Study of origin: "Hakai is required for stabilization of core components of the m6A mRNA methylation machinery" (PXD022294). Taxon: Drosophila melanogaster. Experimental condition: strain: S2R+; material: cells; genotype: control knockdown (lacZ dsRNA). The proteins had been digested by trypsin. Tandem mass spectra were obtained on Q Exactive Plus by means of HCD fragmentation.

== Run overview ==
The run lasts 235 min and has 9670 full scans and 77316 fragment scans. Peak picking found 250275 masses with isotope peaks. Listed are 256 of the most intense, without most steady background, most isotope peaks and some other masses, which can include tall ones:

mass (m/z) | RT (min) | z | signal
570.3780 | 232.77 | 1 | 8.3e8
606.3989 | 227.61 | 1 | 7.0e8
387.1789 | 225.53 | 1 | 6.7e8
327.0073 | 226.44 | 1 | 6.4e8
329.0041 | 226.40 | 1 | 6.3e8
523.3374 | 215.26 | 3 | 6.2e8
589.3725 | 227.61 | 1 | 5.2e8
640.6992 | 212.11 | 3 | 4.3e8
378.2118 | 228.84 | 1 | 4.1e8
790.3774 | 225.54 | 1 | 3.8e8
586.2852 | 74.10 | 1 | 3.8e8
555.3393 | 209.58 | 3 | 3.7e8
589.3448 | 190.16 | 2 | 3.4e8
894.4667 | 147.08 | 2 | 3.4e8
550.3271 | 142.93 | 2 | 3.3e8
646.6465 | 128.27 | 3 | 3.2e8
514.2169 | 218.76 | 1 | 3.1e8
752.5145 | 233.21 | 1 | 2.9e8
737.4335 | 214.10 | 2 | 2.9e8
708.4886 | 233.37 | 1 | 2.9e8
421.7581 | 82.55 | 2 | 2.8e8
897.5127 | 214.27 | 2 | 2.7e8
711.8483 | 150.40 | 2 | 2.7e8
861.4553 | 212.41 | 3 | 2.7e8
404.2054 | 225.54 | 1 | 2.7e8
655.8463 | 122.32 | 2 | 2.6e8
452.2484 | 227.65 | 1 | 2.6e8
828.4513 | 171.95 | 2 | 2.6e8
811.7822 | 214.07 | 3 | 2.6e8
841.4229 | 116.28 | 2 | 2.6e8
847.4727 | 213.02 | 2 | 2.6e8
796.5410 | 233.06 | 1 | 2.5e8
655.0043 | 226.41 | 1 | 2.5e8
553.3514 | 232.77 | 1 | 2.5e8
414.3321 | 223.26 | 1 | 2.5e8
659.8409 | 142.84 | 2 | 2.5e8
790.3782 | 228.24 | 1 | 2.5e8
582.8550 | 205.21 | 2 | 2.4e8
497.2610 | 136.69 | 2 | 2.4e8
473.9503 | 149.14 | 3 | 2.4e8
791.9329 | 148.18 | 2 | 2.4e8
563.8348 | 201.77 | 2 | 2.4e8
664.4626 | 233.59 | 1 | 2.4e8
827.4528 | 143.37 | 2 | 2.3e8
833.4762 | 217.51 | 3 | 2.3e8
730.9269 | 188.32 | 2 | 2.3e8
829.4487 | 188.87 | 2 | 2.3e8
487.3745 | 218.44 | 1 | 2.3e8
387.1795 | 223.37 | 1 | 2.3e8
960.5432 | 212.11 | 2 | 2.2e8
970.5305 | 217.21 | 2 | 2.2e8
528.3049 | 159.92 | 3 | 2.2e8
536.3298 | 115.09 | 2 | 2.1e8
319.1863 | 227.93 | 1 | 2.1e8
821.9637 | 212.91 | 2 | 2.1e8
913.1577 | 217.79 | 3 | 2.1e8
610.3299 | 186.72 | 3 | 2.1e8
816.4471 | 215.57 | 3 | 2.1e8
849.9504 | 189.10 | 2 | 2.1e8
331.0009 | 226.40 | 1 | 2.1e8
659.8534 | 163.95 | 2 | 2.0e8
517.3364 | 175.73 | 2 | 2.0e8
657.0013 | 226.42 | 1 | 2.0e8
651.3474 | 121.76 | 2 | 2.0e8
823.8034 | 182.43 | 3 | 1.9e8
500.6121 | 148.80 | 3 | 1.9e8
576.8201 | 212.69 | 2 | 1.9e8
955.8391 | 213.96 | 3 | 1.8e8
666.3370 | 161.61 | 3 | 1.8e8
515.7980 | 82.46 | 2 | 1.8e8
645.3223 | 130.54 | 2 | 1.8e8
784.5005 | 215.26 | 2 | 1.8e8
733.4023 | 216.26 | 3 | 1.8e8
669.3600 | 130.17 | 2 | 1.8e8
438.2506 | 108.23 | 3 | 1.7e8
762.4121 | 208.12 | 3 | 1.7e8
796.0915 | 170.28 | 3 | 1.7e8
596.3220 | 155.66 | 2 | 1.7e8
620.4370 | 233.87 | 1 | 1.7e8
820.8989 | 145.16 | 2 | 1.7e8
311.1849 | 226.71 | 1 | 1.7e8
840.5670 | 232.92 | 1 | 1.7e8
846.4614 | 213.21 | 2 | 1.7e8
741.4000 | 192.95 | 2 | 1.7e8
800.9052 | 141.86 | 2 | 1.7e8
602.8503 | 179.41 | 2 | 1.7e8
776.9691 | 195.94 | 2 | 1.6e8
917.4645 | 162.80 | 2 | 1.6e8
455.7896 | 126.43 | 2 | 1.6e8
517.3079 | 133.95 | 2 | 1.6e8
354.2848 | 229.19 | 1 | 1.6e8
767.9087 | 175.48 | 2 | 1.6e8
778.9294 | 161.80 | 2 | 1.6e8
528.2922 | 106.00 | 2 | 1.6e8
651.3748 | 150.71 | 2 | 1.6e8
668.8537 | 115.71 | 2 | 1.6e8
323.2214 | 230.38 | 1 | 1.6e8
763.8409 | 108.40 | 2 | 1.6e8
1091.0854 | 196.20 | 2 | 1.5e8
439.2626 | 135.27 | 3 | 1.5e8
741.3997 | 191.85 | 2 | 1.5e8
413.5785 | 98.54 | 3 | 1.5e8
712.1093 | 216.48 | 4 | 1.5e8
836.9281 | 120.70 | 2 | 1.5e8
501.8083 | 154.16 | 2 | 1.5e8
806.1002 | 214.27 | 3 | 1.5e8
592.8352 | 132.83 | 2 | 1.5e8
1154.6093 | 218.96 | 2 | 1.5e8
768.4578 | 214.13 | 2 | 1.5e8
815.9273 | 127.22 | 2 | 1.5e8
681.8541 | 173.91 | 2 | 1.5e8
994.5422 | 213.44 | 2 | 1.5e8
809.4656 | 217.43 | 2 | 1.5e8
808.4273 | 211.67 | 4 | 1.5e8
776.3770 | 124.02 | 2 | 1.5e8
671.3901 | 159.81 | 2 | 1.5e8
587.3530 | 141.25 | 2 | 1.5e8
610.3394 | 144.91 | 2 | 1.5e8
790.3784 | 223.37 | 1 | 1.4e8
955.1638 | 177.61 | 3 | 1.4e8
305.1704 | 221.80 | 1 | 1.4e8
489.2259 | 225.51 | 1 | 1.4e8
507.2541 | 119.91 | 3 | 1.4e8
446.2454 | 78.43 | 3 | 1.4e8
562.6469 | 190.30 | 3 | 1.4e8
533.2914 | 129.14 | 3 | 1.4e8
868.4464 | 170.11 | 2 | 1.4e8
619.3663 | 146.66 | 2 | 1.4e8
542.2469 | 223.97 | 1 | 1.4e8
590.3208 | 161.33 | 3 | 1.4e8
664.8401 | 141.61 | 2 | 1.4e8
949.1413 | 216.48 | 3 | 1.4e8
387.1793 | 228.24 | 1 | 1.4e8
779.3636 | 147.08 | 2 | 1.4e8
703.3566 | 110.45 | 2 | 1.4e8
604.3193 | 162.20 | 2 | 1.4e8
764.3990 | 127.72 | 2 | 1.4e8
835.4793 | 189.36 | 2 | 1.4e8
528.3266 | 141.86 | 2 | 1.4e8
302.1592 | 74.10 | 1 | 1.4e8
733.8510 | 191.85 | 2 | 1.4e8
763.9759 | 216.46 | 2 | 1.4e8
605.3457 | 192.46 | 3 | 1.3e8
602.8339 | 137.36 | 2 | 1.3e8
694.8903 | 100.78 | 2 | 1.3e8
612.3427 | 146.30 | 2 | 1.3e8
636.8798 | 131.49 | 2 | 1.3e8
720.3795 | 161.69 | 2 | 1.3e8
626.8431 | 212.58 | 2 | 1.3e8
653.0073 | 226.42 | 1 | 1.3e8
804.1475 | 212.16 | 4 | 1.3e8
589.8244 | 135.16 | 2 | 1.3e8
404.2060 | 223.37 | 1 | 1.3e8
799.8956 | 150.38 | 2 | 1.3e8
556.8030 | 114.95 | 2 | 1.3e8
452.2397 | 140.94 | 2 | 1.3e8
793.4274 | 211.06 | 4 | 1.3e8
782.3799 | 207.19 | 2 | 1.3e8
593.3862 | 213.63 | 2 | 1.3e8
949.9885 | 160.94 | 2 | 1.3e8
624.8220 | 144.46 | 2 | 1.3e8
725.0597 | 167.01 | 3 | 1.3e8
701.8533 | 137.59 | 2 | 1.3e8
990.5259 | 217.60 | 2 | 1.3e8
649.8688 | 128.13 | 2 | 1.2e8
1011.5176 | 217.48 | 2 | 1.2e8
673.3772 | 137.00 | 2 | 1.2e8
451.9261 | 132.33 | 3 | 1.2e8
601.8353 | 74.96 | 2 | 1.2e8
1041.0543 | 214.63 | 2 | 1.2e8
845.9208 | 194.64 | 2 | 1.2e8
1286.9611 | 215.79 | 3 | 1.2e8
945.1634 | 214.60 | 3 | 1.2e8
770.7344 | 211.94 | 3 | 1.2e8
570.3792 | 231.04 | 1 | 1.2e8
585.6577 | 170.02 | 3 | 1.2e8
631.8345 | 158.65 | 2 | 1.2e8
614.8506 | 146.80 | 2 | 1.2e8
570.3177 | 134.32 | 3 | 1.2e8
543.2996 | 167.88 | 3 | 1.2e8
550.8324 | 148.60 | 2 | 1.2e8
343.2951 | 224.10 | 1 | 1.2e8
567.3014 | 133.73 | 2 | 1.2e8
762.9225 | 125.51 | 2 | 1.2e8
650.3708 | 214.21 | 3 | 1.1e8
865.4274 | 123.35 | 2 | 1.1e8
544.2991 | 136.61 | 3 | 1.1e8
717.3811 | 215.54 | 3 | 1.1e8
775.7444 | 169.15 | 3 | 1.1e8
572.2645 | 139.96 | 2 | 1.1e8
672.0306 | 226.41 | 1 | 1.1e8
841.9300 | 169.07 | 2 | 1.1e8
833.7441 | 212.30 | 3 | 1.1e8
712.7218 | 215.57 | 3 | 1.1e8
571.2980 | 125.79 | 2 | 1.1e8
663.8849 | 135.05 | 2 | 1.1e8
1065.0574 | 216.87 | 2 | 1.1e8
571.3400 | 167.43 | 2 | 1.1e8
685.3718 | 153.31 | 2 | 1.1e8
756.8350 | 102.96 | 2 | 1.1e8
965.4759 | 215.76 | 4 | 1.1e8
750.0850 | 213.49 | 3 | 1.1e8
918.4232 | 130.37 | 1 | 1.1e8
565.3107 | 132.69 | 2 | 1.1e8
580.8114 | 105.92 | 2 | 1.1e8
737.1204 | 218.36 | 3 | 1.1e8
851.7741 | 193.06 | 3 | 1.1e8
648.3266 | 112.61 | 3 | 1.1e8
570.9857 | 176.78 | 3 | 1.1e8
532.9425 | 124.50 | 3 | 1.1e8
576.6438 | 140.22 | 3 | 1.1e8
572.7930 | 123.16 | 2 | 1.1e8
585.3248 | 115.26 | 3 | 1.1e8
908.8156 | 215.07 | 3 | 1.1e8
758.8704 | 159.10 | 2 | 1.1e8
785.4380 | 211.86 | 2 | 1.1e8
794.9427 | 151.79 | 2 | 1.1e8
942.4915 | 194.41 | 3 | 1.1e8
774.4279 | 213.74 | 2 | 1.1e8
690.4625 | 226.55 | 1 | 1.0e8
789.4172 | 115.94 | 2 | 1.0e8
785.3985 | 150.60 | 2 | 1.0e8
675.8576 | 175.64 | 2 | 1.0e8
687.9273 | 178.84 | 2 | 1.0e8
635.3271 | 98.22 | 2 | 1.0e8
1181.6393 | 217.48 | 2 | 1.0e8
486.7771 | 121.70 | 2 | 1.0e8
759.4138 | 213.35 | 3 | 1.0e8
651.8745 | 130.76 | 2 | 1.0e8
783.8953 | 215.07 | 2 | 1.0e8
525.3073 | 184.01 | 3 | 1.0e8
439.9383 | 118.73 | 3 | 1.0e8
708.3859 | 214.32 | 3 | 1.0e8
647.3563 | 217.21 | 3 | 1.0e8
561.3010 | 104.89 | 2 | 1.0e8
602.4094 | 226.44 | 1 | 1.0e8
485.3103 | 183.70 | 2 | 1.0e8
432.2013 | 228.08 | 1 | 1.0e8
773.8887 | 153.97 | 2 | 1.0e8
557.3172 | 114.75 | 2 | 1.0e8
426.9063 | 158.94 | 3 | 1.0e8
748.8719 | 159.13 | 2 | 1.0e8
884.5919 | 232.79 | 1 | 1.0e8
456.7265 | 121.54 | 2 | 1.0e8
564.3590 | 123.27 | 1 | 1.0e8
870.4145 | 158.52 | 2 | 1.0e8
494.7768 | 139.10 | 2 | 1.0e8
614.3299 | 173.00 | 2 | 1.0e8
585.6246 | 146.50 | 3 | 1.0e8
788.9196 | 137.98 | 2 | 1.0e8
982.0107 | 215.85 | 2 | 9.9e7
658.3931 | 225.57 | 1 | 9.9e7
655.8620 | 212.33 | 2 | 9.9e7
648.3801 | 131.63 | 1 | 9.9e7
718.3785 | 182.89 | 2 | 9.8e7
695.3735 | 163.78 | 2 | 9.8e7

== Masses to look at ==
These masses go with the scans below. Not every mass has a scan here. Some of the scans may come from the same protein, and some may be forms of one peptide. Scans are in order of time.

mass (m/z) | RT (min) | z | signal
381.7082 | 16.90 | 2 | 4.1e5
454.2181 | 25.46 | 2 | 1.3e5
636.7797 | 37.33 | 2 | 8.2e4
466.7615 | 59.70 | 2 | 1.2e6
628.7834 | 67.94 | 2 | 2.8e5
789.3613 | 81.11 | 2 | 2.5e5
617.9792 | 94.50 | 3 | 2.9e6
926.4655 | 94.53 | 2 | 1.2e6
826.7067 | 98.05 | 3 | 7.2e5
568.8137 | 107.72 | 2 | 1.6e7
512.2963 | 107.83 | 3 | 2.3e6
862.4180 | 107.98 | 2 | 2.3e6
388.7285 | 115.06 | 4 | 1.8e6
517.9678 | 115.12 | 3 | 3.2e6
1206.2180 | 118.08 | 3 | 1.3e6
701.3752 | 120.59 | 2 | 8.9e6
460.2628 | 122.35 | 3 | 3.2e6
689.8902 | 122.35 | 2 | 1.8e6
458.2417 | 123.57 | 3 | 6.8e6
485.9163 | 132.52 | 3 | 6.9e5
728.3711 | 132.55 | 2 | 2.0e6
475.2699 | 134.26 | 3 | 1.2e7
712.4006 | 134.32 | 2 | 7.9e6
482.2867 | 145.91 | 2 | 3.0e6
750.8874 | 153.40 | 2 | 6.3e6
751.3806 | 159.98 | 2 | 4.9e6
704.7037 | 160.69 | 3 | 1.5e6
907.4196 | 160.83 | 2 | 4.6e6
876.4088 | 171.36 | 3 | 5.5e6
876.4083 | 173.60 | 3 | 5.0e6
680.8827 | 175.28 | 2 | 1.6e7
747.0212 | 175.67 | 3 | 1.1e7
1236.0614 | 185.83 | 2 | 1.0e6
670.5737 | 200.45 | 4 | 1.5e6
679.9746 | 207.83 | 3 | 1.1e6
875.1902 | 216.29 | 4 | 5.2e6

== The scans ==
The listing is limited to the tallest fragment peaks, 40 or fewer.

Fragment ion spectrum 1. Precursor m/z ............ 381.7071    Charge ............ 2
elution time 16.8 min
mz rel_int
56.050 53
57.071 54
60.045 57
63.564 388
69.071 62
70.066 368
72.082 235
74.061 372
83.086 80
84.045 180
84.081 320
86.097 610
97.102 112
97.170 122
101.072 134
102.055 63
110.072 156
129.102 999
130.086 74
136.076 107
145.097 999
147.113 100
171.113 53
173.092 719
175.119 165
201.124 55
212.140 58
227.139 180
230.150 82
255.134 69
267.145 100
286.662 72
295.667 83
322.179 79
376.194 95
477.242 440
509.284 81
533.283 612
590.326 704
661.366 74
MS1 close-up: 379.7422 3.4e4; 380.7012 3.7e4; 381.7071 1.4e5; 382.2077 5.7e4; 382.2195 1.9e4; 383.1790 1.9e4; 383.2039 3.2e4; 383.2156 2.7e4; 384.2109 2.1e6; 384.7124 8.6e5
Candidate: TALTNSR, very strong
Fragment ions: Imm-S (60.045), a1 (74.061), Imm-L/I (86.097), a2 (145.097), b2 (173.092), y1 (175.119), y5-H2O^2+ (286.662), y5^2+ (295.667), y6-H2O^2+ (322.179), y3 (376.194), y4 (477.242), y5 (590.326), y6 (661.366)

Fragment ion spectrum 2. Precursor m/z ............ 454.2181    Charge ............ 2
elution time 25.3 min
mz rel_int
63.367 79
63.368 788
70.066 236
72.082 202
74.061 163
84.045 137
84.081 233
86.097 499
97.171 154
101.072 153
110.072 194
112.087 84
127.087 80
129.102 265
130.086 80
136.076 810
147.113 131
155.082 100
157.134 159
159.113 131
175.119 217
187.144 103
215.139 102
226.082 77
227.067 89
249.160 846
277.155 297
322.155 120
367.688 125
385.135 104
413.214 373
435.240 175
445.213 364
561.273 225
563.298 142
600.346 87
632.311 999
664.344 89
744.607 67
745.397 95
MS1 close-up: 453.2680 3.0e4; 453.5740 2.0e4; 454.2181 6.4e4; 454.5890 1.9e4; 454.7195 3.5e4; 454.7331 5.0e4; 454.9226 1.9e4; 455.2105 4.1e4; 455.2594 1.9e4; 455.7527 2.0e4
Candidate: QDTGALM(ox)R, very strong
Fragment ions: Imm-T (74.061), Imm-Q-NH3 (84.045), Imm-L/I (86.097), a1 (101.072), Imm-R-NH3 (112.087), y1 (175.119), b2-H2O (226.082), b2-NH3 (227.067), y2 (322.155), b4-NH3 (385.135), y3 (435.240), precursor-H2O^2+ (445.213), y5 (563.298), y6-CH4SO (600.346), y6 (664.344)

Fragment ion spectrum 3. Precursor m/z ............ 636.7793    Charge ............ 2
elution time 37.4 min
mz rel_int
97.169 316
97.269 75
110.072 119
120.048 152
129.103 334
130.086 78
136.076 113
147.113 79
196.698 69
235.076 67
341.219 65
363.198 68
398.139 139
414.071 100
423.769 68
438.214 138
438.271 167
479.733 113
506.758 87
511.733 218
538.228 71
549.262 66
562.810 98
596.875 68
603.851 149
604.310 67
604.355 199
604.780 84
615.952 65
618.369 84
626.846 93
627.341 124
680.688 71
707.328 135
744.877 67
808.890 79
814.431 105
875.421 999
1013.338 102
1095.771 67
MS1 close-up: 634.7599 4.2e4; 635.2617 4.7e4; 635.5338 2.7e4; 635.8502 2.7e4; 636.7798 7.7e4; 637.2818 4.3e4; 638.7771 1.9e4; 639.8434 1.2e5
Candidate: YSM(ox)PAASADSTR, strong
Fragment ions: Imm-Y (136.076), y3 (363.198), b3 (398.139), y9^2+ (438.214), y10-CH4SO^2+ (479.733), y10^2+ (511.733), y5 (549.262), precursor-CH4SO^2+ (604.780), y7 (707.328), y9 (875.421)

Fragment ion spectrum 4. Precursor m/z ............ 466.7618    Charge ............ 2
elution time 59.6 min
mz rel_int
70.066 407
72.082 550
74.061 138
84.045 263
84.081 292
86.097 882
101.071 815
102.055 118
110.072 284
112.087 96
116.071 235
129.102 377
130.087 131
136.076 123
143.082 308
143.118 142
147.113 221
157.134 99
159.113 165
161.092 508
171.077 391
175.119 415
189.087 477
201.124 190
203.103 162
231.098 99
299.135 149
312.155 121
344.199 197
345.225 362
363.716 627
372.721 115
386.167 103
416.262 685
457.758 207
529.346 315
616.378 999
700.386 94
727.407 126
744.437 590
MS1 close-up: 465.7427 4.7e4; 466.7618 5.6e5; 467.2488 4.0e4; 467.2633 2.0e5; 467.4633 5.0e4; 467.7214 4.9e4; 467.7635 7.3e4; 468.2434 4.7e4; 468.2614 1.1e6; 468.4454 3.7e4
Candidate: STQSIAGIR, very strong
Fragment ions: Imm-T (74.061), Imm-Q-NH3 (84.045), Imm-L/I (86.097), Imm-Q (101.071), Imm-R-NH3 (112.087), a2 (161.092), b2-H2O (171.077), y1 (175.119), b2 (189.087), int SI (201.124), b3-H2O (299.135), y3 (345.225), y7-H2O^2+ (363.716), y7^2+ (372.721), b4-H2O (386.167), y4 (416.262), precursor-H2O^2+ (457.758), y5 (529.346), y6 (616.378), y7-NH3 (727.407), y7 (744.437)

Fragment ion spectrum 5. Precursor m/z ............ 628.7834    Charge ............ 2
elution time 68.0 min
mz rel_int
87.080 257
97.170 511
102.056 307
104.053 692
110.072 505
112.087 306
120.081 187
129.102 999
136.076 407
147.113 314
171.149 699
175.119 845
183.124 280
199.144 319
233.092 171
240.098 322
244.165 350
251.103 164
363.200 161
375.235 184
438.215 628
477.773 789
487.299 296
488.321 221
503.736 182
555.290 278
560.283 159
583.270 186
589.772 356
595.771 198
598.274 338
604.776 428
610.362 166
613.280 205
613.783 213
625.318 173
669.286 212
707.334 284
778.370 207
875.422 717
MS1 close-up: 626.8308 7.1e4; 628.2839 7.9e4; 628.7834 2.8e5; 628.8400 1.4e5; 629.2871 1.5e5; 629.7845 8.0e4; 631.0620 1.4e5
Against scan 3, the neutral mass is about 15.99 Da lighter. Shared peaks include scan 3's y3, y7, y9 and y9^2+. Moved by the same mass, divided by the ion's charge: scan 3's y10^2+ to 503.736.
Candidate: YSMPAASADSTR, very strong
Fragment ions: Imm-M (104.053), Imm-R-NH3 (112.087), Imm-Y (136.076), y1 (175.119), b2-H2O (233.092), b2 (251.103), y3 (363.200), y9^2+ (438.215), y10^2+ (503.736), y7 (707.334), y8 (778.370), y9 (875.422)

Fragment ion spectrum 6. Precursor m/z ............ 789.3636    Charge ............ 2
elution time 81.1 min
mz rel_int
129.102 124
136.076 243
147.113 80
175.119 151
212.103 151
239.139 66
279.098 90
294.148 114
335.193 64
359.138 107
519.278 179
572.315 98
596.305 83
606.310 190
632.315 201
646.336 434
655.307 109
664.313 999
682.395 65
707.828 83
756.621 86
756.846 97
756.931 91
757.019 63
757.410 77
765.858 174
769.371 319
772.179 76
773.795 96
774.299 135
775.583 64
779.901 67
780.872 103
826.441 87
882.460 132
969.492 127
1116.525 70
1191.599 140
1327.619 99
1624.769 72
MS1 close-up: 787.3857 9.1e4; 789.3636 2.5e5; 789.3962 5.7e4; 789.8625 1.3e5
Candidate: YSPNM(ox)SIYSPSSTK, very strong
Fragment ions: y1-H2O (129.102), Imm-Y (136.076), y1 (147.113), int PN (212.103), y3 (335.193), int PNM(ox) (359.138), y5 (519.278), y6 (606.310), y12-CH4SO^2+ (632.315), y12-H2O^2+ (655.307), y12^2+ (664.313), y13^2+ (707.828), y7 (769.371), y8 (882.460), y9 (969.492), y10 (1116.525), y12 (1327.619)

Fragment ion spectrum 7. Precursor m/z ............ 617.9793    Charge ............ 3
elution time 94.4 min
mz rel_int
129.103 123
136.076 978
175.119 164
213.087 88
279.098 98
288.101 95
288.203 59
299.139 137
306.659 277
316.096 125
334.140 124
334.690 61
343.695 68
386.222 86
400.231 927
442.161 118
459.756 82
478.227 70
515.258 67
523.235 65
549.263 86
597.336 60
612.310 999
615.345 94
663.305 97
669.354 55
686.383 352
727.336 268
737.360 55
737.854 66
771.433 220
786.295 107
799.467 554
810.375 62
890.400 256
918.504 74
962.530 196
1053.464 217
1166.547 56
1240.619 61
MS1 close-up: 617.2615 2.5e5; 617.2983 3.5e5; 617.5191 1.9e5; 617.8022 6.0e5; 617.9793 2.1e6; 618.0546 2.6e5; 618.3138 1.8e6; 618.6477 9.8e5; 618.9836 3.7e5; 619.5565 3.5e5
Candidate: KVTANTAIYYDPDPQR, very strong
Fragment ions: Imm-Y (136.076), y1 (175.119), int DP (213.087), int YD (279.098), y5^2+ (306.659), b7-H2O^2+ (334.690), b7^2+ (343.695), y3 (400.231), int YYD (442.161), y4 (515.258), b6-H2O (597.336), y5 (612.310), b6 (615.345), b7 (686.383), y6 (727.336), b8 (799.467), y7 (890.400), b9 (962.530), y8 (1053.464), y9 (1166.547), b11 (1240.619)

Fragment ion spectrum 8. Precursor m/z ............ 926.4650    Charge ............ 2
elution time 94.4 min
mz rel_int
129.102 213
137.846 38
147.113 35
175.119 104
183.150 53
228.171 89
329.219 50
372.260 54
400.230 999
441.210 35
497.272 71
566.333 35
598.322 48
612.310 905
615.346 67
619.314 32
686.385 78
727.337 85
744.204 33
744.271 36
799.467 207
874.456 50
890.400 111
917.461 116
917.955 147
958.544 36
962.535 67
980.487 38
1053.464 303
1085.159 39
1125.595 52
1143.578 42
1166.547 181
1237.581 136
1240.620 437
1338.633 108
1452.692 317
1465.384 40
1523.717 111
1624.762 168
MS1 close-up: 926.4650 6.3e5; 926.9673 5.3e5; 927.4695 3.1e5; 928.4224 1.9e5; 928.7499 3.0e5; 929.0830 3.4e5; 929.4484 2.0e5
The same neutral mass as scan 7, in a different charge state and at about the same time. Recurring here: that scan's b11, y1, y3, y5, y6, y7, y8 and y9.
Candidate: KVTANTAIYYDPDPQR, very strong
Fragment ions: y1 (175.119), b2 (228.171), b3 (329.219), y3 (400.230), b5-NH3 (497.272), b6-NH3 (598.322), y5 (612.310), b6 (615.346), b7 (686.385), y6 (727.337), b8 (799.467), y7 (890.400), precursor-H2O^2+ (917.461), precursor-NH3^2+ (917.955), b9 (962.535), y8 (1053.464), b10 (1125.595), y9 (1166.547), y10 (1237.581), b11 (1240.620), y11 (1338.633), b13 (1452.692), y13 (1523.717), y14 (1624.762)

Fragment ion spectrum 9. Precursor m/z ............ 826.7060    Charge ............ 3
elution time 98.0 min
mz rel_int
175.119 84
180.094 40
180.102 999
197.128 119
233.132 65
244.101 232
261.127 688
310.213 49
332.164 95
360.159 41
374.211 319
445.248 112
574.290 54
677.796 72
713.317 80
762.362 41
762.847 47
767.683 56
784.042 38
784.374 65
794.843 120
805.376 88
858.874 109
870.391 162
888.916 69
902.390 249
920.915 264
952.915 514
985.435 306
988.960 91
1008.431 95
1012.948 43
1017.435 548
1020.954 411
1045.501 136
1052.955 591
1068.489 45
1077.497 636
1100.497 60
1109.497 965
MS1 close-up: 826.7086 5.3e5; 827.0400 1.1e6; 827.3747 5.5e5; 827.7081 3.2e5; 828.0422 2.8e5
Candidate: not identified

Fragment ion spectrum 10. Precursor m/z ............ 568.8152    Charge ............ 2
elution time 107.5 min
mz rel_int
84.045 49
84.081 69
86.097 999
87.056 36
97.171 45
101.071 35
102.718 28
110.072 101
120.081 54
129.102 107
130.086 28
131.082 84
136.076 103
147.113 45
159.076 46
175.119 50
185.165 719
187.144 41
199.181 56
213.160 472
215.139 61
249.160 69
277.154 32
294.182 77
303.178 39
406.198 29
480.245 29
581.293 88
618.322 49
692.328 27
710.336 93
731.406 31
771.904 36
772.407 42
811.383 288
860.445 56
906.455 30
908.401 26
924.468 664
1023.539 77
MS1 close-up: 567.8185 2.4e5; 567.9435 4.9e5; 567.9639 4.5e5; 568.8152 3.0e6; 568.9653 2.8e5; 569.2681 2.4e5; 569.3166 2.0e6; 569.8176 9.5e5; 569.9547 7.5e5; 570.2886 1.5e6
Candidate: IVITETGEFK, very strong
Fragment ions: Imm-E-H2O (84.045), Imm-K-NH3 (84.081), Imm-L/I (86.097), Imm-F (120.081), y1-H2O (129.102), y1-NH3 (130.086), int TG-CO (131.082), y1 (147.113), int TG (159.076), a2 (185.165), int IT-CO (187.144), b2 (213.160), int IT (215.139), y2-NH3 (277.154), y2 (294.182), y7^2+ (406.198), y4 (480.245), y5 (581.293), y6-H2O (692.328), y6 (710.336), y7 (811.383), y8-H2O (906.455), y8 (924.468), y9 (1023.539)

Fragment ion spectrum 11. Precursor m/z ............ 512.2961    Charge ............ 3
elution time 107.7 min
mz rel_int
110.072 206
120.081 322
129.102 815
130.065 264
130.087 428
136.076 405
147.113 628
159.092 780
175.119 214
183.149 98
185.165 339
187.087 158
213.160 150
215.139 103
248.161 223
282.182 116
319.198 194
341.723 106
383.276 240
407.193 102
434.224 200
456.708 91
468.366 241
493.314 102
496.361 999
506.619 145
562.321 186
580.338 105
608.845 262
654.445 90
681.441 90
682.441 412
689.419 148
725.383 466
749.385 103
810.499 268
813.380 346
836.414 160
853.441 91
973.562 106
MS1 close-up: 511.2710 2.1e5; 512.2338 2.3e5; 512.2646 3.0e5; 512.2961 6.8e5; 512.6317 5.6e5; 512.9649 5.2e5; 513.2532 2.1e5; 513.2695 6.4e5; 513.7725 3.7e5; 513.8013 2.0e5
Candidate: RLLIWQYKDTAK, very strong
Fragment ions: y1-H2O (129.102), y1-NH3 (130.087), Imm-Y (136.076), y1 (147.113), Imm-W (159.092), y3 (319.198), b5^2+ (341.723), b3 (383.276), int YKD (407.193), y4 (434.224), a4 (468.366), b4 (496.361), precursor-NH3^3+ (506.619), y5 (562.321), b9^2+ (608.845), a5 (654.445), b5 (682.441), y6 (725.383), b6 (810.499), y7-NH3 (836.414), y7 (853.441), b7 (973.562)

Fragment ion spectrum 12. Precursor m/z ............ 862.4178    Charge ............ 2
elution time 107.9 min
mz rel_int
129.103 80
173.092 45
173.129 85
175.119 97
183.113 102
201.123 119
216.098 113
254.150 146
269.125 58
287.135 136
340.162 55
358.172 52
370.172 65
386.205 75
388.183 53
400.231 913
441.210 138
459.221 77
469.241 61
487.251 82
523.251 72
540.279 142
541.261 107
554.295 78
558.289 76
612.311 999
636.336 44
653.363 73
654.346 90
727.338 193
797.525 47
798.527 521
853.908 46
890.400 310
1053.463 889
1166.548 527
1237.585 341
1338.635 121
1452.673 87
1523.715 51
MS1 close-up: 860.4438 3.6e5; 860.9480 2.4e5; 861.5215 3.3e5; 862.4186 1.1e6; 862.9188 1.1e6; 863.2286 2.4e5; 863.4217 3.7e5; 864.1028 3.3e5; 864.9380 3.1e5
Compared with scan 8, the neutral mass is about 128.09 Da lighter. Recurring here: scan 8's y5, y6, y7, y8, y9, y10, y11 and y13. Shifted by that mass: that scan's b3 to 201.123 (b2 here), b6 to 487.251 (b5 here), b7 to 558.289 (b6 here).
Candidate: VTANTAIYYDPDPQR, very strong
Fragment ions: int TA (173.092), a2 (173.129), y1 (175.119), b2-H2O (183.113), b2 (201.123), int NT (216.098), b3-H2O (254.150), int TAN-H2O (269.125), int TAN (287.135), int ANTA (358.172), b4 (386.205), int TANT (388.183), y3 (400.231), b5-H2O (469.241), b5 (487.251), b6-H2O (540.279), b6-NH3 (541.261), b6 (558.289), y5 (612.311), b7-H2O (653.363), b7-NH3 (654.346), y6 (727.338), precursor-NH3^2+ (853.908), y7 (890.400), y8 (1053.463), y9 (1166.548), y10 (1237.585), y11 (1338.635), y12 (1452.673), y13 (1523.715)

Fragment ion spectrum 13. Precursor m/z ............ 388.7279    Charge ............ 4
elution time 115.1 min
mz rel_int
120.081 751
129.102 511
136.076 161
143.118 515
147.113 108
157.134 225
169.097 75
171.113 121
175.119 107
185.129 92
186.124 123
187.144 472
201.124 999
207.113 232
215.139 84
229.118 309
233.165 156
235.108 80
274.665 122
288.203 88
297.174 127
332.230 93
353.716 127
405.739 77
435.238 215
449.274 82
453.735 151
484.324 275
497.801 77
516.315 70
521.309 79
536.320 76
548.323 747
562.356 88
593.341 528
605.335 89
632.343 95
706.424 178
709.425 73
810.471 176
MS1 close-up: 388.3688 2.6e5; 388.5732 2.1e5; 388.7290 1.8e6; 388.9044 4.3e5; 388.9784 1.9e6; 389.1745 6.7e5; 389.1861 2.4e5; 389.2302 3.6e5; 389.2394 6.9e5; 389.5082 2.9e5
Candidate: TIKPATSFLGGFGKK, very strong
Fragment ions: Imm-F (120.081), y1-H2O (129.102), y1 (147.113), a2 (187.144), b2 (215.139), y6^2+ (297.174), y3 (332.230), y7^2+ (353.716), y5 (536.320), y6 (593.341), y12^2+ (605.335), y7 (706.424)

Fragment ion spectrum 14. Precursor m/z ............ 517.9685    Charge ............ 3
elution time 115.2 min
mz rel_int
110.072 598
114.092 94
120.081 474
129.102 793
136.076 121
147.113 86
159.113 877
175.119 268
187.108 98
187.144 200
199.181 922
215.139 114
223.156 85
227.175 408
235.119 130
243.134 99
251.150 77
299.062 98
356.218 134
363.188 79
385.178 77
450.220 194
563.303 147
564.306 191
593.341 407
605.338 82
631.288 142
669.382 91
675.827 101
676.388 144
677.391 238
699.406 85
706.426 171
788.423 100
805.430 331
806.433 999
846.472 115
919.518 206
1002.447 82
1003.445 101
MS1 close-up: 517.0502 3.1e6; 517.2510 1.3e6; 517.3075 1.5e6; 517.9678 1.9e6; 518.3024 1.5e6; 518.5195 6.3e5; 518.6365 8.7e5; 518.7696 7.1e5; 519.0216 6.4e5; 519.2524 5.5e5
Same neutral mass as scan 13, in a different charge state and at about the same time. Recurring here: that scan's b2, y1, y6, y7 and y12^2+.
Candidate: TIKPATSFLGGFGKK, strong
Fragment ions: Imm-F (120.081), y1-H2O (129.102), y1 (147.113), a2 (187.144), b2 (215.139), y6 (593.341), y12^2+ (605.338), y13^2+ (669.382), b7 (699.406), y7 (706.426), b8 (846.472)

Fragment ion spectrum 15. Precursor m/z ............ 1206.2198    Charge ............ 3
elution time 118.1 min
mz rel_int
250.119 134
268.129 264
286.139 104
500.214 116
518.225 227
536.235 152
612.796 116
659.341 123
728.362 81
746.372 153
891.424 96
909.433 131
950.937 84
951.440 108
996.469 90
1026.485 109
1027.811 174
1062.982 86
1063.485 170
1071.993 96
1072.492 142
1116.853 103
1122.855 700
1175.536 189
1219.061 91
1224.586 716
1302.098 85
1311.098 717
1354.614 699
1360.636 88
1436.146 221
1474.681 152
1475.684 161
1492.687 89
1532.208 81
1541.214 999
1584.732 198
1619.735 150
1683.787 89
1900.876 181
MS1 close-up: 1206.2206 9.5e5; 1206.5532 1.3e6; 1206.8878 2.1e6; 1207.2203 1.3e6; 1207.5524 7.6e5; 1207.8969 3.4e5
Candidate: YSPTSPLYSPSSPQHSPSNQYSPTGSTYSATSPR, strong
Fragment ions: int SPT-H2O (268.129), int SPT (286.139), b5-H2O (518.225), b5 (536.235), y12^2+ (612.796), int PTSPLY (659.341), b7-H2O (728.362), b7 (746.372), b8-H2O (891.424), b8 (909.433), b18^2+ (950.937), b18^2+ isotope (951.440), b9 (996.469), y10 (1026.485), y20^2+ (1062.982), b20-NH3^2+ (1063.485), b20^2+ (1071.993), b20^2+ isotope (1072.492), y32^3+ (1122.855), y22^2+ (1175.536), y23^2+ (1219.061), y12 (1224.586), y25-H2O^2+ (1302.098), y25^2+ (1311.098), y26^2+ (1354.614), y27^2+ (1436.146), y14 (1474.681), y14 isotope (1475.684), b14 (1492.687), y29-H2O^2+ (1532.208), y29^2+ (1541.214), y30^2+ (1584.732), y32^2+ (1683.787), b18 (1900.876)

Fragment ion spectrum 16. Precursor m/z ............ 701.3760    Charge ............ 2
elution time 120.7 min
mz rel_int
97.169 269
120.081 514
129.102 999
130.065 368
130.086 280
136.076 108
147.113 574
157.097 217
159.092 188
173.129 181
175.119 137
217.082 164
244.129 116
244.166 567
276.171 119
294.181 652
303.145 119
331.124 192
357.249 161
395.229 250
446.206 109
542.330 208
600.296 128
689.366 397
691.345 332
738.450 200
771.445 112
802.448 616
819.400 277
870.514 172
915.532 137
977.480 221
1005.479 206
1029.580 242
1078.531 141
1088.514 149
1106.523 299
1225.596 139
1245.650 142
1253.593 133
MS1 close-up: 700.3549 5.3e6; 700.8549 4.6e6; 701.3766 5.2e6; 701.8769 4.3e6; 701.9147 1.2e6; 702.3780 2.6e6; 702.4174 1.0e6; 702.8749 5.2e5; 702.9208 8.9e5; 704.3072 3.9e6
Candidate: GVSENIIM(ox)GQLPK, very strong
Fragment ions: a2 (129.102), y1-NH3 (130.086), y1 (147.113), b2 (157.097), int SE (217.082), b3 (244.129), y2 (244.166), int SEN (331.124), y3 (357.249), int IM(ox)GQ (446.206), y5 (542.330), b6 (600.296), y6 (689.366), y7-CH4SO (738.450), y7 (802.448), y8 (915.532), y9 (1029.580), y11 (1245.650)

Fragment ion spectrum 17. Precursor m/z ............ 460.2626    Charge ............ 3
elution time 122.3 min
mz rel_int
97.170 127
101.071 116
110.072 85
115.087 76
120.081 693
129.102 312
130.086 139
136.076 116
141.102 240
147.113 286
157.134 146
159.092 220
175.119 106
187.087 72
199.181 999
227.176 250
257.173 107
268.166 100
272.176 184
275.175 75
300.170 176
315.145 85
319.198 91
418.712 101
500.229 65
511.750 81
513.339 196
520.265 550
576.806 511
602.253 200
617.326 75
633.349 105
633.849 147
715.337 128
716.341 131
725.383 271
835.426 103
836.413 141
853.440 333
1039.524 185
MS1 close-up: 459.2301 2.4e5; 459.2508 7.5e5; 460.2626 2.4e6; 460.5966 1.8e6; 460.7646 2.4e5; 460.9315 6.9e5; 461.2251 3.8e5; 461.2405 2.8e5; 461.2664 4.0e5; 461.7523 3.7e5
Against scan 11, this peptide measures about 156.10 Da lighter. Shared peaks include scan 11's y1, y3, y6 and y7. Moved by the same mass: scan 11's b3 to 227.176 (b2 here).
Candidate: LLIWQYKDTAK, very strong
Fragment ions: Imm-Q (101.071), y1-H2O (129.102), y1-NH3 (130.086), Imm-Y (136.076), y1 (147.113), Imm-W (159.092), a2 (199.181), b2 (227.176), int IW-CO (272.176), int IW (300.170), int WQ (315.145), y3 (319.198), y7-NH3^2+ (418.712), y8-NH3^2+ (511.750), y8^2+ (520.265), y9^2+ (576.806), y10^2+ (633.349), y10^2+ isotope (633.849), y6 (725.383), y7-H2O (835.426), y7-NH3 (836.413), y7 (853.440), y8 (1039.524)

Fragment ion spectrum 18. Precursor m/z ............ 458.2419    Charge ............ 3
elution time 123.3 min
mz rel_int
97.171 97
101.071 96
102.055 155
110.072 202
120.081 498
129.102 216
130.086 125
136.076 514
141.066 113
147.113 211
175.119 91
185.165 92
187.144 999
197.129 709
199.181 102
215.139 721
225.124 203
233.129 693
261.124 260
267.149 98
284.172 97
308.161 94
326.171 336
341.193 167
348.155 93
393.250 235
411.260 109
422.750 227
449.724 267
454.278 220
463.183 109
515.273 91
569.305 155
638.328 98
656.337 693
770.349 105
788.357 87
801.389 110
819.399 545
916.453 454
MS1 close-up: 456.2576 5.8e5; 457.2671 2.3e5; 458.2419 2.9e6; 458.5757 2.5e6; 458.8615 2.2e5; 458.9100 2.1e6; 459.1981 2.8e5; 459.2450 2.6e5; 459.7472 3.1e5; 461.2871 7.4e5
Candidate: ELTLPYSDLGHK, very strong
Fragment ions: a1 (102.055), Imm-H (110.072), y1-H2O (129.102), y1-NH3 (130.086), Imm-Y (136.076), y1 (147.113), a2 (215.139), b2-H2O (225.124), int PY-CO (233.129), int PY (261.124), y2-NH3 (267.149), y2 (284.172), b3-H2O (326.171), y3 (341.193), int PYS (348.155), y8-H2O^2+ (449.724), y4 (454.278), int PYSD (463.183), y9^2+ (515.273), y5 (569.305), y6-H2O (638.328), y6 (656.337), y7-H2O (801.389), y7 (819.399), y8 (916.453)

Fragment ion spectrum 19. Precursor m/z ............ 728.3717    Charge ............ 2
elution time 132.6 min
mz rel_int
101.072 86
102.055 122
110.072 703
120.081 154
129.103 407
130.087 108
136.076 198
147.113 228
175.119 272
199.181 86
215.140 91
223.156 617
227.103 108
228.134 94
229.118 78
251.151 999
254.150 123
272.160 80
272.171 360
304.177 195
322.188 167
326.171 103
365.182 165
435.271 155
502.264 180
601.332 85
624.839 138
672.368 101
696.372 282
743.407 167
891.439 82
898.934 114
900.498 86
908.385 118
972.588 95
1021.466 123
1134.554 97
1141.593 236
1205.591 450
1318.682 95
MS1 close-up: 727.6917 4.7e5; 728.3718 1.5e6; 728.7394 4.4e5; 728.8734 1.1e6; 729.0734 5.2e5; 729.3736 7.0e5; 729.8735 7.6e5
Candidate: HLALLC(nem)DVM(ox)TAK, very strong
Fragment ions: Imm-H (110.072), y1-H2O (129.103), y1-NH3 (130.087), y1 (147.113), a2 (223.156), b2 (251.151), b3-H2O (304.177), b3 (322.188), b4 (435.271), precursor-CH4SO^2+ (696.372), b7 (891.439), y7 (908.385), y8 (1021.466), y9 (1134.554), y10-CH4SO (1141.593), y10 (1205.591), y11 (1318.682)

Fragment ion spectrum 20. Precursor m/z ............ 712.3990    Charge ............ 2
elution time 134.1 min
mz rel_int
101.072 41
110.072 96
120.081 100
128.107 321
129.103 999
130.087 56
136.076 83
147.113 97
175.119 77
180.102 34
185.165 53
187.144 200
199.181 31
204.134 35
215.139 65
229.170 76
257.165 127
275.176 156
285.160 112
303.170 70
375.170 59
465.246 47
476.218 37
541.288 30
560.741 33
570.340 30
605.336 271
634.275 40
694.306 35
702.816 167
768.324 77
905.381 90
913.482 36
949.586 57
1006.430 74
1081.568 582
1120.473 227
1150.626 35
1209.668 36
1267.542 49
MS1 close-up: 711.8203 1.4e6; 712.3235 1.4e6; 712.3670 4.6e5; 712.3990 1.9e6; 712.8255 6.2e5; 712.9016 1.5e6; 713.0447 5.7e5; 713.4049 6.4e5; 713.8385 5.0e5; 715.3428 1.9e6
Compared with scan 13, the neutral mass is about 128.10 Da lighter. Shared peaks include that scan's b2 and y1. Moved by the same mass, divided by the ion's charge: scan 13's y3 to 204.134 (y2 here), y6 to 465.246 (y5 here), y12^2+ to 541.288 (y11^2+ here).
Candidate: TIKPATSFLGGFGK, strong
Fragment ions: Imm-F (120.081), y1-H2O (129.103), y1-NH3 (130.087), y1 (147.113), a2 (187.144), y2 (204.134), b2 (215.139), y5 (465.246), y11^2+ (541.288), y12^2+ (605.336), y9 (913.482), y11 (1081.568), y12 (1209.668)

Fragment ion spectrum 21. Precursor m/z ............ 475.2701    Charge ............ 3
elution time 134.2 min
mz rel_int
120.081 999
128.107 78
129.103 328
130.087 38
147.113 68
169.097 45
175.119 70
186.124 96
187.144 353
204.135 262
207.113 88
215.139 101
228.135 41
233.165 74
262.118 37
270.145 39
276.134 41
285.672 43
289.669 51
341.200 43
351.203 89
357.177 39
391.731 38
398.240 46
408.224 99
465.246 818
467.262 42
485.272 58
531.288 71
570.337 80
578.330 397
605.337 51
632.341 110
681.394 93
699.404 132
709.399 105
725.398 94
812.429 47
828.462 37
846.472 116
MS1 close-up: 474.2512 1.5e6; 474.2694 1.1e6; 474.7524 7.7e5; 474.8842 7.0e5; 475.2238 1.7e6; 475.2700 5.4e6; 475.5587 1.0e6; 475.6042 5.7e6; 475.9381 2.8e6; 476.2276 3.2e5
The same neutral mass as scan 20, in a different charge state and at about the same time. Shared peaks include scan 20's b2, y1, y2, y5 and y12^2+.
Candidate: TIKPATSFLGGFGK, very strong
Fragment ions: Imm-F (120.081), y1-H2O (129.103), y1-NH3 (130.087), y1 (147.113), int PA (169.097), y2-H2O (186.124), a2 (187.144), y2 (204.135), b2 (215.139), int LGG (228.135), int GGF (262.118), int PAT (270.145), y6^2+ (289.669), b7-H2O^2+ (341.200), y3 (351.203), int PATS (357.177), int KPAT (398.240), y4 (408.224), y5 (465.246), y6 (578.330), y12^2+ (605.337), b7-H2O (681.394), b7 (699.404), y7 (725.398), y8 (812.429), b8-H2O (828.462), b8 (846.472)

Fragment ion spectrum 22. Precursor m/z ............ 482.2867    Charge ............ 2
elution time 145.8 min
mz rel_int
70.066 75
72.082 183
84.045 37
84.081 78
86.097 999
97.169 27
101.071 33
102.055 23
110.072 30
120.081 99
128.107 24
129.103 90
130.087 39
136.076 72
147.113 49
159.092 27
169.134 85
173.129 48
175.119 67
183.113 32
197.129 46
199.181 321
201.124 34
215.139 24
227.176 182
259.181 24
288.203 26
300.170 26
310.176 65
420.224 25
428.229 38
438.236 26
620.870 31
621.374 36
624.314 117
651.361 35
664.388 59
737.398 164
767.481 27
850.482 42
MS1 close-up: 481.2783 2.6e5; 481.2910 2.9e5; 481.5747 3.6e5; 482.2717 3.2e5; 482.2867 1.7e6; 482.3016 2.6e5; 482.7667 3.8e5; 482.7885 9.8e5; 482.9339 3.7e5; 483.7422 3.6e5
Against scan 17, the neutral mass is about 415.21 Da lighter. Shared peaks include scan 17's b2 and y1. Moved by the same mass: scan 17's y6 to 310.176 (y2 here), y7 to 438.236 (y3 here), y8 to 624.314 (y4 here).
Candidate: LLIWQYK, very strong
Fragment ions: Imm-Q-NH3 (84.045), Imm-K-NH3 (84.081), Imm-L/I (86.097), Imm-Q (101.071), y1-H2O (129.103), y1-NH3 (130.087), Imm-Y (136.076), y1 (147.113), Imm-W (159.092), a2 (199.181), b2 (227.176), int IW (300.170), y2 (310.176), y3-H2O (420.224), int IWQ (428.229), y3 (438.236), y4 (624.314), y5 (737.398), y6 (850.482)

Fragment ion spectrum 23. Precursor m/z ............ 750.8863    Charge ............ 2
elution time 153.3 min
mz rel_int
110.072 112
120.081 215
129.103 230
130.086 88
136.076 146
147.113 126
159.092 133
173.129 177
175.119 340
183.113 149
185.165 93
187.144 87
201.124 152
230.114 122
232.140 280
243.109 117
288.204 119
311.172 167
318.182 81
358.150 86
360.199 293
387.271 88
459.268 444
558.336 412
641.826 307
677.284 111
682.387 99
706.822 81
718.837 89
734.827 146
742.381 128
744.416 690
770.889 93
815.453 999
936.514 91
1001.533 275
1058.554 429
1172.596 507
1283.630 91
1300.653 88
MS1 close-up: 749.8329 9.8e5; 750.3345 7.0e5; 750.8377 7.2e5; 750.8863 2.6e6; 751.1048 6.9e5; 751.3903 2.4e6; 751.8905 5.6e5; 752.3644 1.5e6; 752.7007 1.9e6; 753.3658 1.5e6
Candidate: VTQNGWAWVVQGR, very strong
Fragment ions: Imm-W (159.092), a2 (173.129), y1 (175.119), b2-H2O (183.113), b2 (201.124), int TQ (230.114), y2 (232.140), int QN (243.109), b3-H2O (311.172), int NGW (358.150), y3 (360.199), y4 (459.268), y5 (558.336), precursor-NH3^2+ (742.381), y6 (744.416), y7 (815.453), y8 (1001.533), y9 (1058.554), y10 (1172.596), y11-NH3 (1283.630), y11 (1300.653)

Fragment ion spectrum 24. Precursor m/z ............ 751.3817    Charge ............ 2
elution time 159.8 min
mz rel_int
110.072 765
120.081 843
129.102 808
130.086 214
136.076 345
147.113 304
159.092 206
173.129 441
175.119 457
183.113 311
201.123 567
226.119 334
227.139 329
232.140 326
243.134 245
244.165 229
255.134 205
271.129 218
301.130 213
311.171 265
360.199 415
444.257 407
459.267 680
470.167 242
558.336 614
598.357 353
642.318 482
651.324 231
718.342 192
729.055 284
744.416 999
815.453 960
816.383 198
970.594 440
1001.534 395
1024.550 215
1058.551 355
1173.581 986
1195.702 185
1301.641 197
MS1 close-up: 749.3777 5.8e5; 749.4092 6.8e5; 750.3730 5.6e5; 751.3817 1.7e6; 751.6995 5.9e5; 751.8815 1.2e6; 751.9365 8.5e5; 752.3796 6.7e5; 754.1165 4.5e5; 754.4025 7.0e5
Relative to scan 23, the neutral mass is about 0.99 Da heavier. The peaks in common include scan 23's y2, y3, y4, y5, y6, y7, y8 and y9. Shifted by that mass: that scan's y10 to 1173.581, y11 to 1301.641.
Candidate: VTQN(deam)GWAWVVQGR, very strong
Fragment ions: Imm-W (159.092), a2 (173.129), y1 (175.119), b2-H2O (183.113), b2 (201.123), y2 (232.140), b3-H2O (311.171), y3 (360.199), y4 (459.267), y5 (558.336), y11^2+ (651.324), y6 (744.416), y7 (815.453), y8 (1001.534), y9 (1058.551), y10 (1173.581), y11 (1301.641)

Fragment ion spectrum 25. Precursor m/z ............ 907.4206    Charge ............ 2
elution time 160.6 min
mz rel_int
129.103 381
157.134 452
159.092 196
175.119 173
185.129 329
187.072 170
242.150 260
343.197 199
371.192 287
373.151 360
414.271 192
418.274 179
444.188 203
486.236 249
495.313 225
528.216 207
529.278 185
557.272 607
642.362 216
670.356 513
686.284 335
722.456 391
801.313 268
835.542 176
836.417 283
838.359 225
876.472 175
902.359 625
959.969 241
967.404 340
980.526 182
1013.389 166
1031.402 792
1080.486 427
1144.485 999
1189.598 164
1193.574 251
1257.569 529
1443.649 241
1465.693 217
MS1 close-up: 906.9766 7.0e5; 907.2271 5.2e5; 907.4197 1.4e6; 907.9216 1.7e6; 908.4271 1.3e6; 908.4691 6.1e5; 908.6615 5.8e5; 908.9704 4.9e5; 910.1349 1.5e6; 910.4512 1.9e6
Candidate: AIGEWLLETDGTSM(ox)M(ox)K, very strong
Fragment ions: y1-H2O (129.103), a2 (157.134), Imm-W (159.092), b2 (185.129), int GE (187.072), b3 (242.150), a4 (343.197), b4 (371.192), int GEW (373.151), int IGEW (486.236), y4 (528.216), a5 (529.278), b5 (557.272), a6 (642.362), b6 (670.356), y6 (686.284), y7 (801.313), y8-CH4SO (838.359), y8 (902.359), y9-CH4SO (967.404), y9-H2O (1013.389), y9 (1031.402), y10-CH4SO (1080.486), y10 (1144.485), y11-CH4SO (1193.574), y11 (1257.569), y12 (1443.649)

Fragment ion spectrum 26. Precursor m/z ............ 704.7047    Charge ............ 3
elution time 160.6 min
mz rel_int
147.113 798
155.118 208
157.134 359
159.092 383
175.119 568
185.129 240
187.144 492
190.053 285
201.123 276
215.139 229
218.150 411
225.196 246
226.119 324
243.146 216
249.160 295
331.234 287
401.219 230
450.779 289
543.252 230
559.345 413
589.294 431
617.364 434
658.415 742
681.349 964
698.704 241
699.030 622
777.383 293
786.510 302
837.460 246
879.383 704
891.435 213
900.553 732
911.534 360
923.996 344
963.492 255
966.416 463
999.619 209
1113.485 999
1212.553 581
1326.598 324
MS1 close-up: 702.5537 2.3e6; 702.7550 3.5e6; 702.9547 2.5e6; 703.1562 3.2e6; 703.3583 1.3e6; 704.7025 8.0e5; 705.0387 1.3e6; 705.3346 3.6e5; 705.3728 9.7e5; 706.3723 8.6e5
Candidate: YIDRESDSFVNKVVELAK, very strong
Fragment ions: y1 (147.113), int LA-CO (157.134), int LA (185.129), y2-NH3 (201.123), y2 (218.150), int NK (243.146), a2 (249.160), y3 (331.234), y8^2+ (450.779), y5 (559.345), y11^2+ (617.364), y6 (658.415), precursor-H2O^3+ (698.704), precursor-NH3^3+ (699.030), b13^2+ (777.383), y7 (786.510), b7 (879.383), b15^2+ (891.435), y8 (900.553), b8 (966.416), y9 (999.619), b9 (1113.485), b10 (1212.553), b11 (1326.598)

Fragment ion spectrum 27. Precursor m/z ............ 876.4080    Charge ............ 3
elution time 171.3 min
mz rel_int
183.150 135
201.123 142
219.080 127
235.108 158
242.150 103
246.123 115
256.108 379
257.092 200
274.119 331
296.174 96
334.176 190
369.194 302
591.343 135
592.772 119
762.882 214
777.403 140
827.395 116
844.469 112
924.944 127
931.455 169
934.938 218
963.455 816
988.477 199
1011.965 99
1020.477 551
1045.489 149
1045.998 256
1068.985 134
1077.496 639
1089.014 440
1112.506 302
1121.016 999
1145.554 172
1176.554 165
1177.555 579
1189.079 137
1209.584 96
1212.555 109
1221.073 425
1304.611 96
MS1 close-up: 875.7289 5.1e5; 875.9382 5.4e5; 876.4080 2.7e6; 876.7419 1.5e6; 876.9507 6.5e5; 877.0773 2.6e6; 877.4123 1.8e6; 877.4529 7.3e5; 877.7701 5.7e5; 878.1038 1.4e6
Candidate: WSLSNNGNTENLLYEDADM(ox)LRR, very strong
Fragment ions: int SL (201.123), a2 (246.123), b2-H2O (256.108), b2 (274.119), y4^2+ (296.174), b3-H2O (369.194), y4 (591.343), y9^2+ (592.772), y12^2+ (762.882), y6 (777.403), y13^2+ (827.395), y16-CH4SO^2+ (931.455), y15^2+ (934.938), y16^2+ (963.455), y17-CH4SO^2+ (988.477), y17-NH3^2+ (1011.965), y17^2+ (1020.477), y18-NH3^2+ (1068.985), y18^2+ (1077.496), y19-CH4SO^2+ (1089.014), y19-NH3^2+ (1112.506), y19^2+ (1121.016), y20-CH4SO^2+ (1145.554), y20^2+ (1177.555), y21-CH4SO^2+ (1189.079), y21-NH3^2+ (1212.555), y21^2+ (1221.073)

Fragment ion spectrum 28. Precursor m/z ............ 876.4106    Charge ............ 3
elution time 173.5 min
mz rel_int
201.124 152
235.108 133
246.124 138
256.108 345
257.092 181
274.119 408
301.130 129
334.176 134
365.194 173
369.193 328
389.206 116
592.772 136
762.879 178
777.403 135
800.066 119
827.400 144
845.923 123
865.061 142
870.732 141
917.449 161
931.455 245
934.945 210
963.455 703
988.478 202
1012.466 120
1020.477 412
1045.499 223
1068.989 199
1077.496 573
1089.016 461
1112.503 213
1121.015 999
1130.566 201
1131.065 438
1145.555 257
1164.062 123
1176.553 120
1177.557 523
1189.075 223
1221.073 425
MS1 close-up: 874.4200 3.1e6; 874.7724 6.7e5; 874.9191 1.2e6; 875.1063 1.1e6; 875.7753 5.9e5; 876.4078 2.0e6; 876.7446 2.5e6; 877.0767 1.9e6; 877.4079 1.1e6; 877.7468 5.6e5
The same precursor as scan 27, but 2 min later. The peaks in common include that scan's y13^2+, y15^2+, y16^2+, y17^2+, y18^2+, y19^2+, y20^2+ and y21^2+.
Candidate: WSLSNNGNTENLLYEDADM(ox)LRR, very strong
Fragment ions: int SL (201.124), a2 (246.124), b2-H2O (256.108), b2 (274.119), b3-H2O (369.193), y6^2+ (389.206), y9^2+ (592.772), y12^2+ (762.879), y6 (777.403), y13^2+ (827.400), precursor-NH3^3+ (870.732), y16-CH4SO^2+ (931.455), y15^2+ (934.945), y16^2+ (963.455), y17-CH4SO^2+ (988.478), y17^2+ (1020.477), y18-CH4SO^2+ (1045.499), y18-NH3^2+ (1068.989), y18^2+ (1077.496), y19-CH4SO^2+ (1089.016), y19-NH3^2+ (1112.503), y19^2+ (1121.015), y20-CH4SO^2+ (1145.555), y20^2+ (1177.557), y21-CH4SO^2+ (1189.075), y21^2+ (1221.073)

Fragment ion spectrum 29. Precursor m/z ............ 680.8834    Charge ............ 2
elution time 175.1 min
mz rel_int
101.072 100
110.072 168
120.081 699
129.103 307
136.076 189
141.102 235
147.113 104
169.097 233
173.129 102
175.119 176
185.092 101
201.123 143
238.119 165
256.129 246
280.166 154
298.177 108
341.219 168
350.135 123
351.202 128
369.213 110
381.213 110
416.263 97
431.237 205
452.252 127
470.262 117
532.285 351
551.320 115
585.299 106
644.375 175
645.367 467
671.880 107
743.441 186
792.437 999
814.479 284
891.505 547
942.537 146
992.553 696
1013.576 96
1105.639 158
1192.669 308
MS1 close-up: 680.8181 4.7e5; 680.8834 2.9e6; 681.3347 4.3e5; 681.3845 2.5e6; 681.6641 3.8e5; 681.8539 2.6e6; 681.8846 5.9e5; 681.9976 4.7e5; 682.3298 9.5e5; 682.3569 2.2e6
Candidate: APSLTVFLTGGAAR, very strong
Fragment ions: Imm-F (120.081), a2 (141.102), b2 (169.097), int SL-CO (173.129), y1 (175.119), int PS (185.092), int SL (201.123), b3-H2O (238.119), b3 (256.129), int PSL-H2O (280.166), int PSL (298.177), a4 (341.219), b4-H2O (351.202), b4 (369.213), y5 (431.237), b5-H2O (452.252), b5 (470.262), y6 (532.285), b6-H2O (551.320), y7 (645.367), precursor-H2O^2+ (671.880), y8 (792.437), y9 (891.505), y10 (992.553), y11 (1105.639), y12 (1192.669)
Another precursor seems to contribute: SDFAQAVIDAGLR (2+, m/z 681.85): b3 (350.135), y4 (416.263), y6 (644.375), y7 (743.441), y8 (814.479), y9 (942.537), y10 (1013.576)

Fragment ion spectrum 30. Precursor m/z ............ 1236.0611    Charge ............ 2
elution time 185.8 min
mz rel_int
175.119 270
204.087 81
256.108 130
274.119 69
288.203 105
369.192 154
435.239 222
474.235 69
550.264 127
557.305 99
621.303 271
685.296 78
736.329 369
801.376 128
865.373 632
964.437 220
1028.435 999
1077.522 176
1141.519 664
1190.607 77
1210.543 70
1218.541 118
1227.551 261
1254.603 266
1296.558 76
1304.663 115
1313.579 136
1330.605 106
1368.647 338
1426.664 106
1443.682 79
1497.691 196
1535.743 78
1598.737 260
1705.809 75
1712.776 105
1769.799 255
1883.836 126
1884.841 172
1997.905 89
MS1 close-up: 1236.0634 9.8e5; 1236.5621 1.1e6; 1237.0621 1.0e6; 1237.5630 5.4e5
Compared with scan 27, the neutral mass is about 156.09 Da lighter. Recurring here: scan 27's b2. Shifted by that mass: scan 27's y4 to 435.239 (y3 here), y6 to 621.303 (y5 here).
Candidate: WSLSNNGNTENLLYEDADM(ox)LR, very strong
Fragment ions: y1 (175.119), b2-H2O (256.108), b2 (274.119), y2 (288.203), b3-H2O (369.192), y3 (435.239), b4 (474.235), y4 (550.264), y5-CH4SO (557.305), y5 (621.303), b6-NH3 (685.296), y6 (736.329), y7-CH4SO (801.376), y7 (865.373), y8-CH4SO (964.437), y8 (1028.435), y9-CH4SO (1077.522), y9 (1141.519), y10-CH4SO (1190.607), precursor-NH3^2+ (1227.551), y10 (1254.603), b12-NH3 (1313.579), b12 (1330.605), y11 (1368.647), b13-NH3 (1426.664), b13 (1443.682), y12 (1497.691), y13 (1598.737), y15-CH4SO (1705.809), y14 (1712.776), y15 (1769.799), y16 (1883.836), y16 isotope (1884.841)

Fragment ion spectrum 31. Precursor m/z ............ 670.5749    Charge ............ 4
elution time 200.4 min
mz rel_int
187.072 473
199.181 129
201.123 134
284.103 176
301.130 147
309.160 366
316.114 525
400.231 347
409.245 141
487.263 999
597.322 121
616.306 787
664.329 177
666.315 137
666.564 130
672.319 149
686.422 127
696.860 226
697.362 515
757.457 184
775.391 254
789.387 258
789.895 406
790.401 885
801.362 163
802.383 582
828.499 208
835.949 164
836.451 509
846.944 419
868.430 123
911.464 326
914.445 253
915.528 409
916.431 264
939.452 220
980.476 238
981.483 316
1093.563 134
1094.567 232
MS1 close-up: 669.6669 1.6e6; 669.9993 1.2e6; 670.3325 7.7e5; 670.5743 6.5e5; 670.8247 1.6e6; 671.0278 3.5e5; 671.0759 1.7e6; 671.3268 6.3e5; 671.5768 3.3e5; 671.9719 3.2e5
Candidate: KDDIAEEISKYDGIWNWESPQR, strong
Fragment ions: y3 (400.231), y4 (487.263), y5 (616.306), precursor-NH3^4+ (666.315), precursor-NH3^4+ isotope (666.564), b6 (672.319), b14^2+ (789.387), b14^2+ isotope (789.895), b7 (801.362), y6 (802.383), b8 (914.445), y7 (916.431), b16^2+ (939.452)

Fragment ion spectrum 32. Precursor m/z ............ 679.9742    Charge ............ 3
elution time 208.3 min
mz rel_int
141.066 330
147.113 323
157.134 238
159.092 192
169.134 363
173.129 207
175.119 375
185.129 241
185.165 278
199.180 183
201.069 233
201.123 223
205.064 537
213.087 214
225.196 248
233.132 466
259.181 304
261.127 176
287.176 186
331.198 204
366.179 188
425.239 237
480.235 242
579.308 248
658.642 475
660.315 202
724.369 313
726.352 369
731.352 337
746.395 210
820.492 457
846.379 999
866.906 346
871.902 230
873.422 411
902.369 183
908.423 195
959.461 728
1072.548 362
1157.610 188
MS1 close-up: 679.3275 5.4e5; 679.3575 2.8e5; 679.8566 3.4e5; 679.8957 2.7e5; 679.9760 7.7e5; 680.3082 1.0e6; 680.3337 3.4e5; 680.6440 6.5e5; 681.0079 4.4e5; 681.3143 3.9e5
Candidate: M(ox)GTGC(nem)FDLLLDAEKC(nem)R, very strong
Fragment ions: b2-CH4SO (141.066), y1 (175.119), b2 (205.064), y5^2+ (366.179), y7^2+ (480.235), precursor-CH4SO^3+ (658.642), y4 (660.315), y11^2+ (724.369), y5 (731.352), y6 (846.379), y13^2+ (866.906), b8-CH4SO (902.369), y14-H2O^2+ (908.423), y7 (959.461), y8 (1072.548)

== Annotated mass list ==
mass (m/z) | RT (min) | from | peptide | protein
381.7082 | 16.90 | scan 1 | TALTNSR | Nup133
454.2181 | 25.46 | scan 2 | QDTGALM(ox)R | Polr2A
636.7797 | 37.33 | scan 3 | YSM(ox)PAASADSTR | Nup133
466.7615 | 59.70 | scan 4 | STQSIAGIR | Nup133
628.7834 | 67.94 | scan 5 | YSMPAASADSTR | Nup133
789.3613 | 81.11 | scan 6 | YSPNM(ox)SIYSPSSTK | Polr2A
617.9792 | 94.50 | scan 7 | KVTANTAIYYDPDPQR | Polr2A
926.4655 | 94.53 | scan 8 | KVTANTAIYYDPDPQR | Polr2A
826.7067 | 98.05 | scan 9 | unlabelled | -
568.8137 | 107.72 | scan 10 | IVITETGEFK | Polr2A
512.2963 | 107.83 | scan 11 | RLLIWQYKDTAK | Nup133
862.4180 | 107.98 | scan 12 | VTANTAIYYDPDPQR | Polr2A
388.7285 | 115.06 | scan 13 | TIKPATSFLGGFGKK | Nup133
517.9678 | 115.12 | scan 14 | TIKPATSFLGGFGKK | Nup133
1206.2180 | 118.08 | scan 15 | YSPTSPLYSPSSPQHSPSNQYSPTGSTYSATSPR | Polr2A
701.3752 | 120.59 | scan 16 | GVSENIIM(ox)GQLPK | Polr2A
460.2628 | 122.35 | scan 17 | LLIWQYKDTAK | Nup133
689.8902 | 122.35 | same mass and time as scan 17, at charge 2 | LLIWQYKDTAK | Nup133
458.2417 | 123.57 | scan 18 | ELTLPYSDLGHK | Nup133
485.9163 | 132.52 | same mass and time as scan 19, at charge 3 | HLALLC(nem)DVM(ox)TAK | Polr2A
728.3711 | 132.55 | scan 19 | HLALLC(nem)DVM(ox)TAK | Polr2A
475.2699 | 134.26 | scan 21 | TIKPATSFLGGFGK | Nup133
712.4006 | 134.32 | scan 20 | TIKPATSFLGGFGK | Nup133
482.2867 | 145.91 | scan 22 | LLIWQYK | Nup133
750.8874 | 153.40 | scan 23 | VTQNGWAWVVQGR | Nup133
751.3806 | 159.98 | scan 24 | VTQN(deam)GWAWVVQGR | Nup133
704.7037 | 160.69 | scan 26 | YIDRESDSFVNKVVELAK | Cnx99A
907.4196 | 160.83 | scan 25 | AIGEWLLETDGTSM(ox)M(ox)K | Polr2A
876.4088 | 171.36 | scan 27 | WSLSNNGNTENLLYEDADM(ox)LRR | Nup133
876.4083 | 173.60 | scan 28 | WSLSNNGNTENLLYEDADM(ox)LRR | Nup133
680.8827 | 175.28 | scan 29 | APSLTVFLTGGAAR | Polr2A
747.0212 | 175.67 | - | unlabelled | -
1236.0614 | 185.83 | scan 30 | WSLSNNGNTENLLYEDADM(ox)LR | Nup133
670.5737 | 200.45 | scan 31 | KDDIAEEISKYDGIWNWESPQR | Cnx99A
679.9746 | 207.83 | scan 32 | M(ox)GTGC(nem)FDLLLDAEKC(nem)R | Polr2A
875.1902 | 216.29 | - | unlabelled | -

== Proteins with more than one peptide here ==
- Scans 1, 3, 4, 5, 11, 13, 14, 17, 18, 20, 21, 22, 23, 24, 27, 28 and 30: 12 peptides of Nuclear pore complex protein Nup133 (Nup133, Q9VCW3). These scans cover residues 23-34, 54-60, 67-75, 110-134, 156-167, 255-269 and 314-335 of its 1200 residues.
- Scans 2, 6, 7, 8, 10, 12, 15, 16, 19, 25, 29 and 32: 11 peptides of DNA-directed RNA polymerase II subunit RPB1 (Polr2A, P04052). These scans cover residues 1128-1141, 1160-1175, 1312-1337, 1389-1400, 1414-1421, 1445-1473 and 1791-1838 of its 1887 residues.
- Scans 26 and 31: 2 peptides of SD17909p (Cnx99A, Q86P47). These scans cover residues 167-188 and 540-557 of its 677 residues.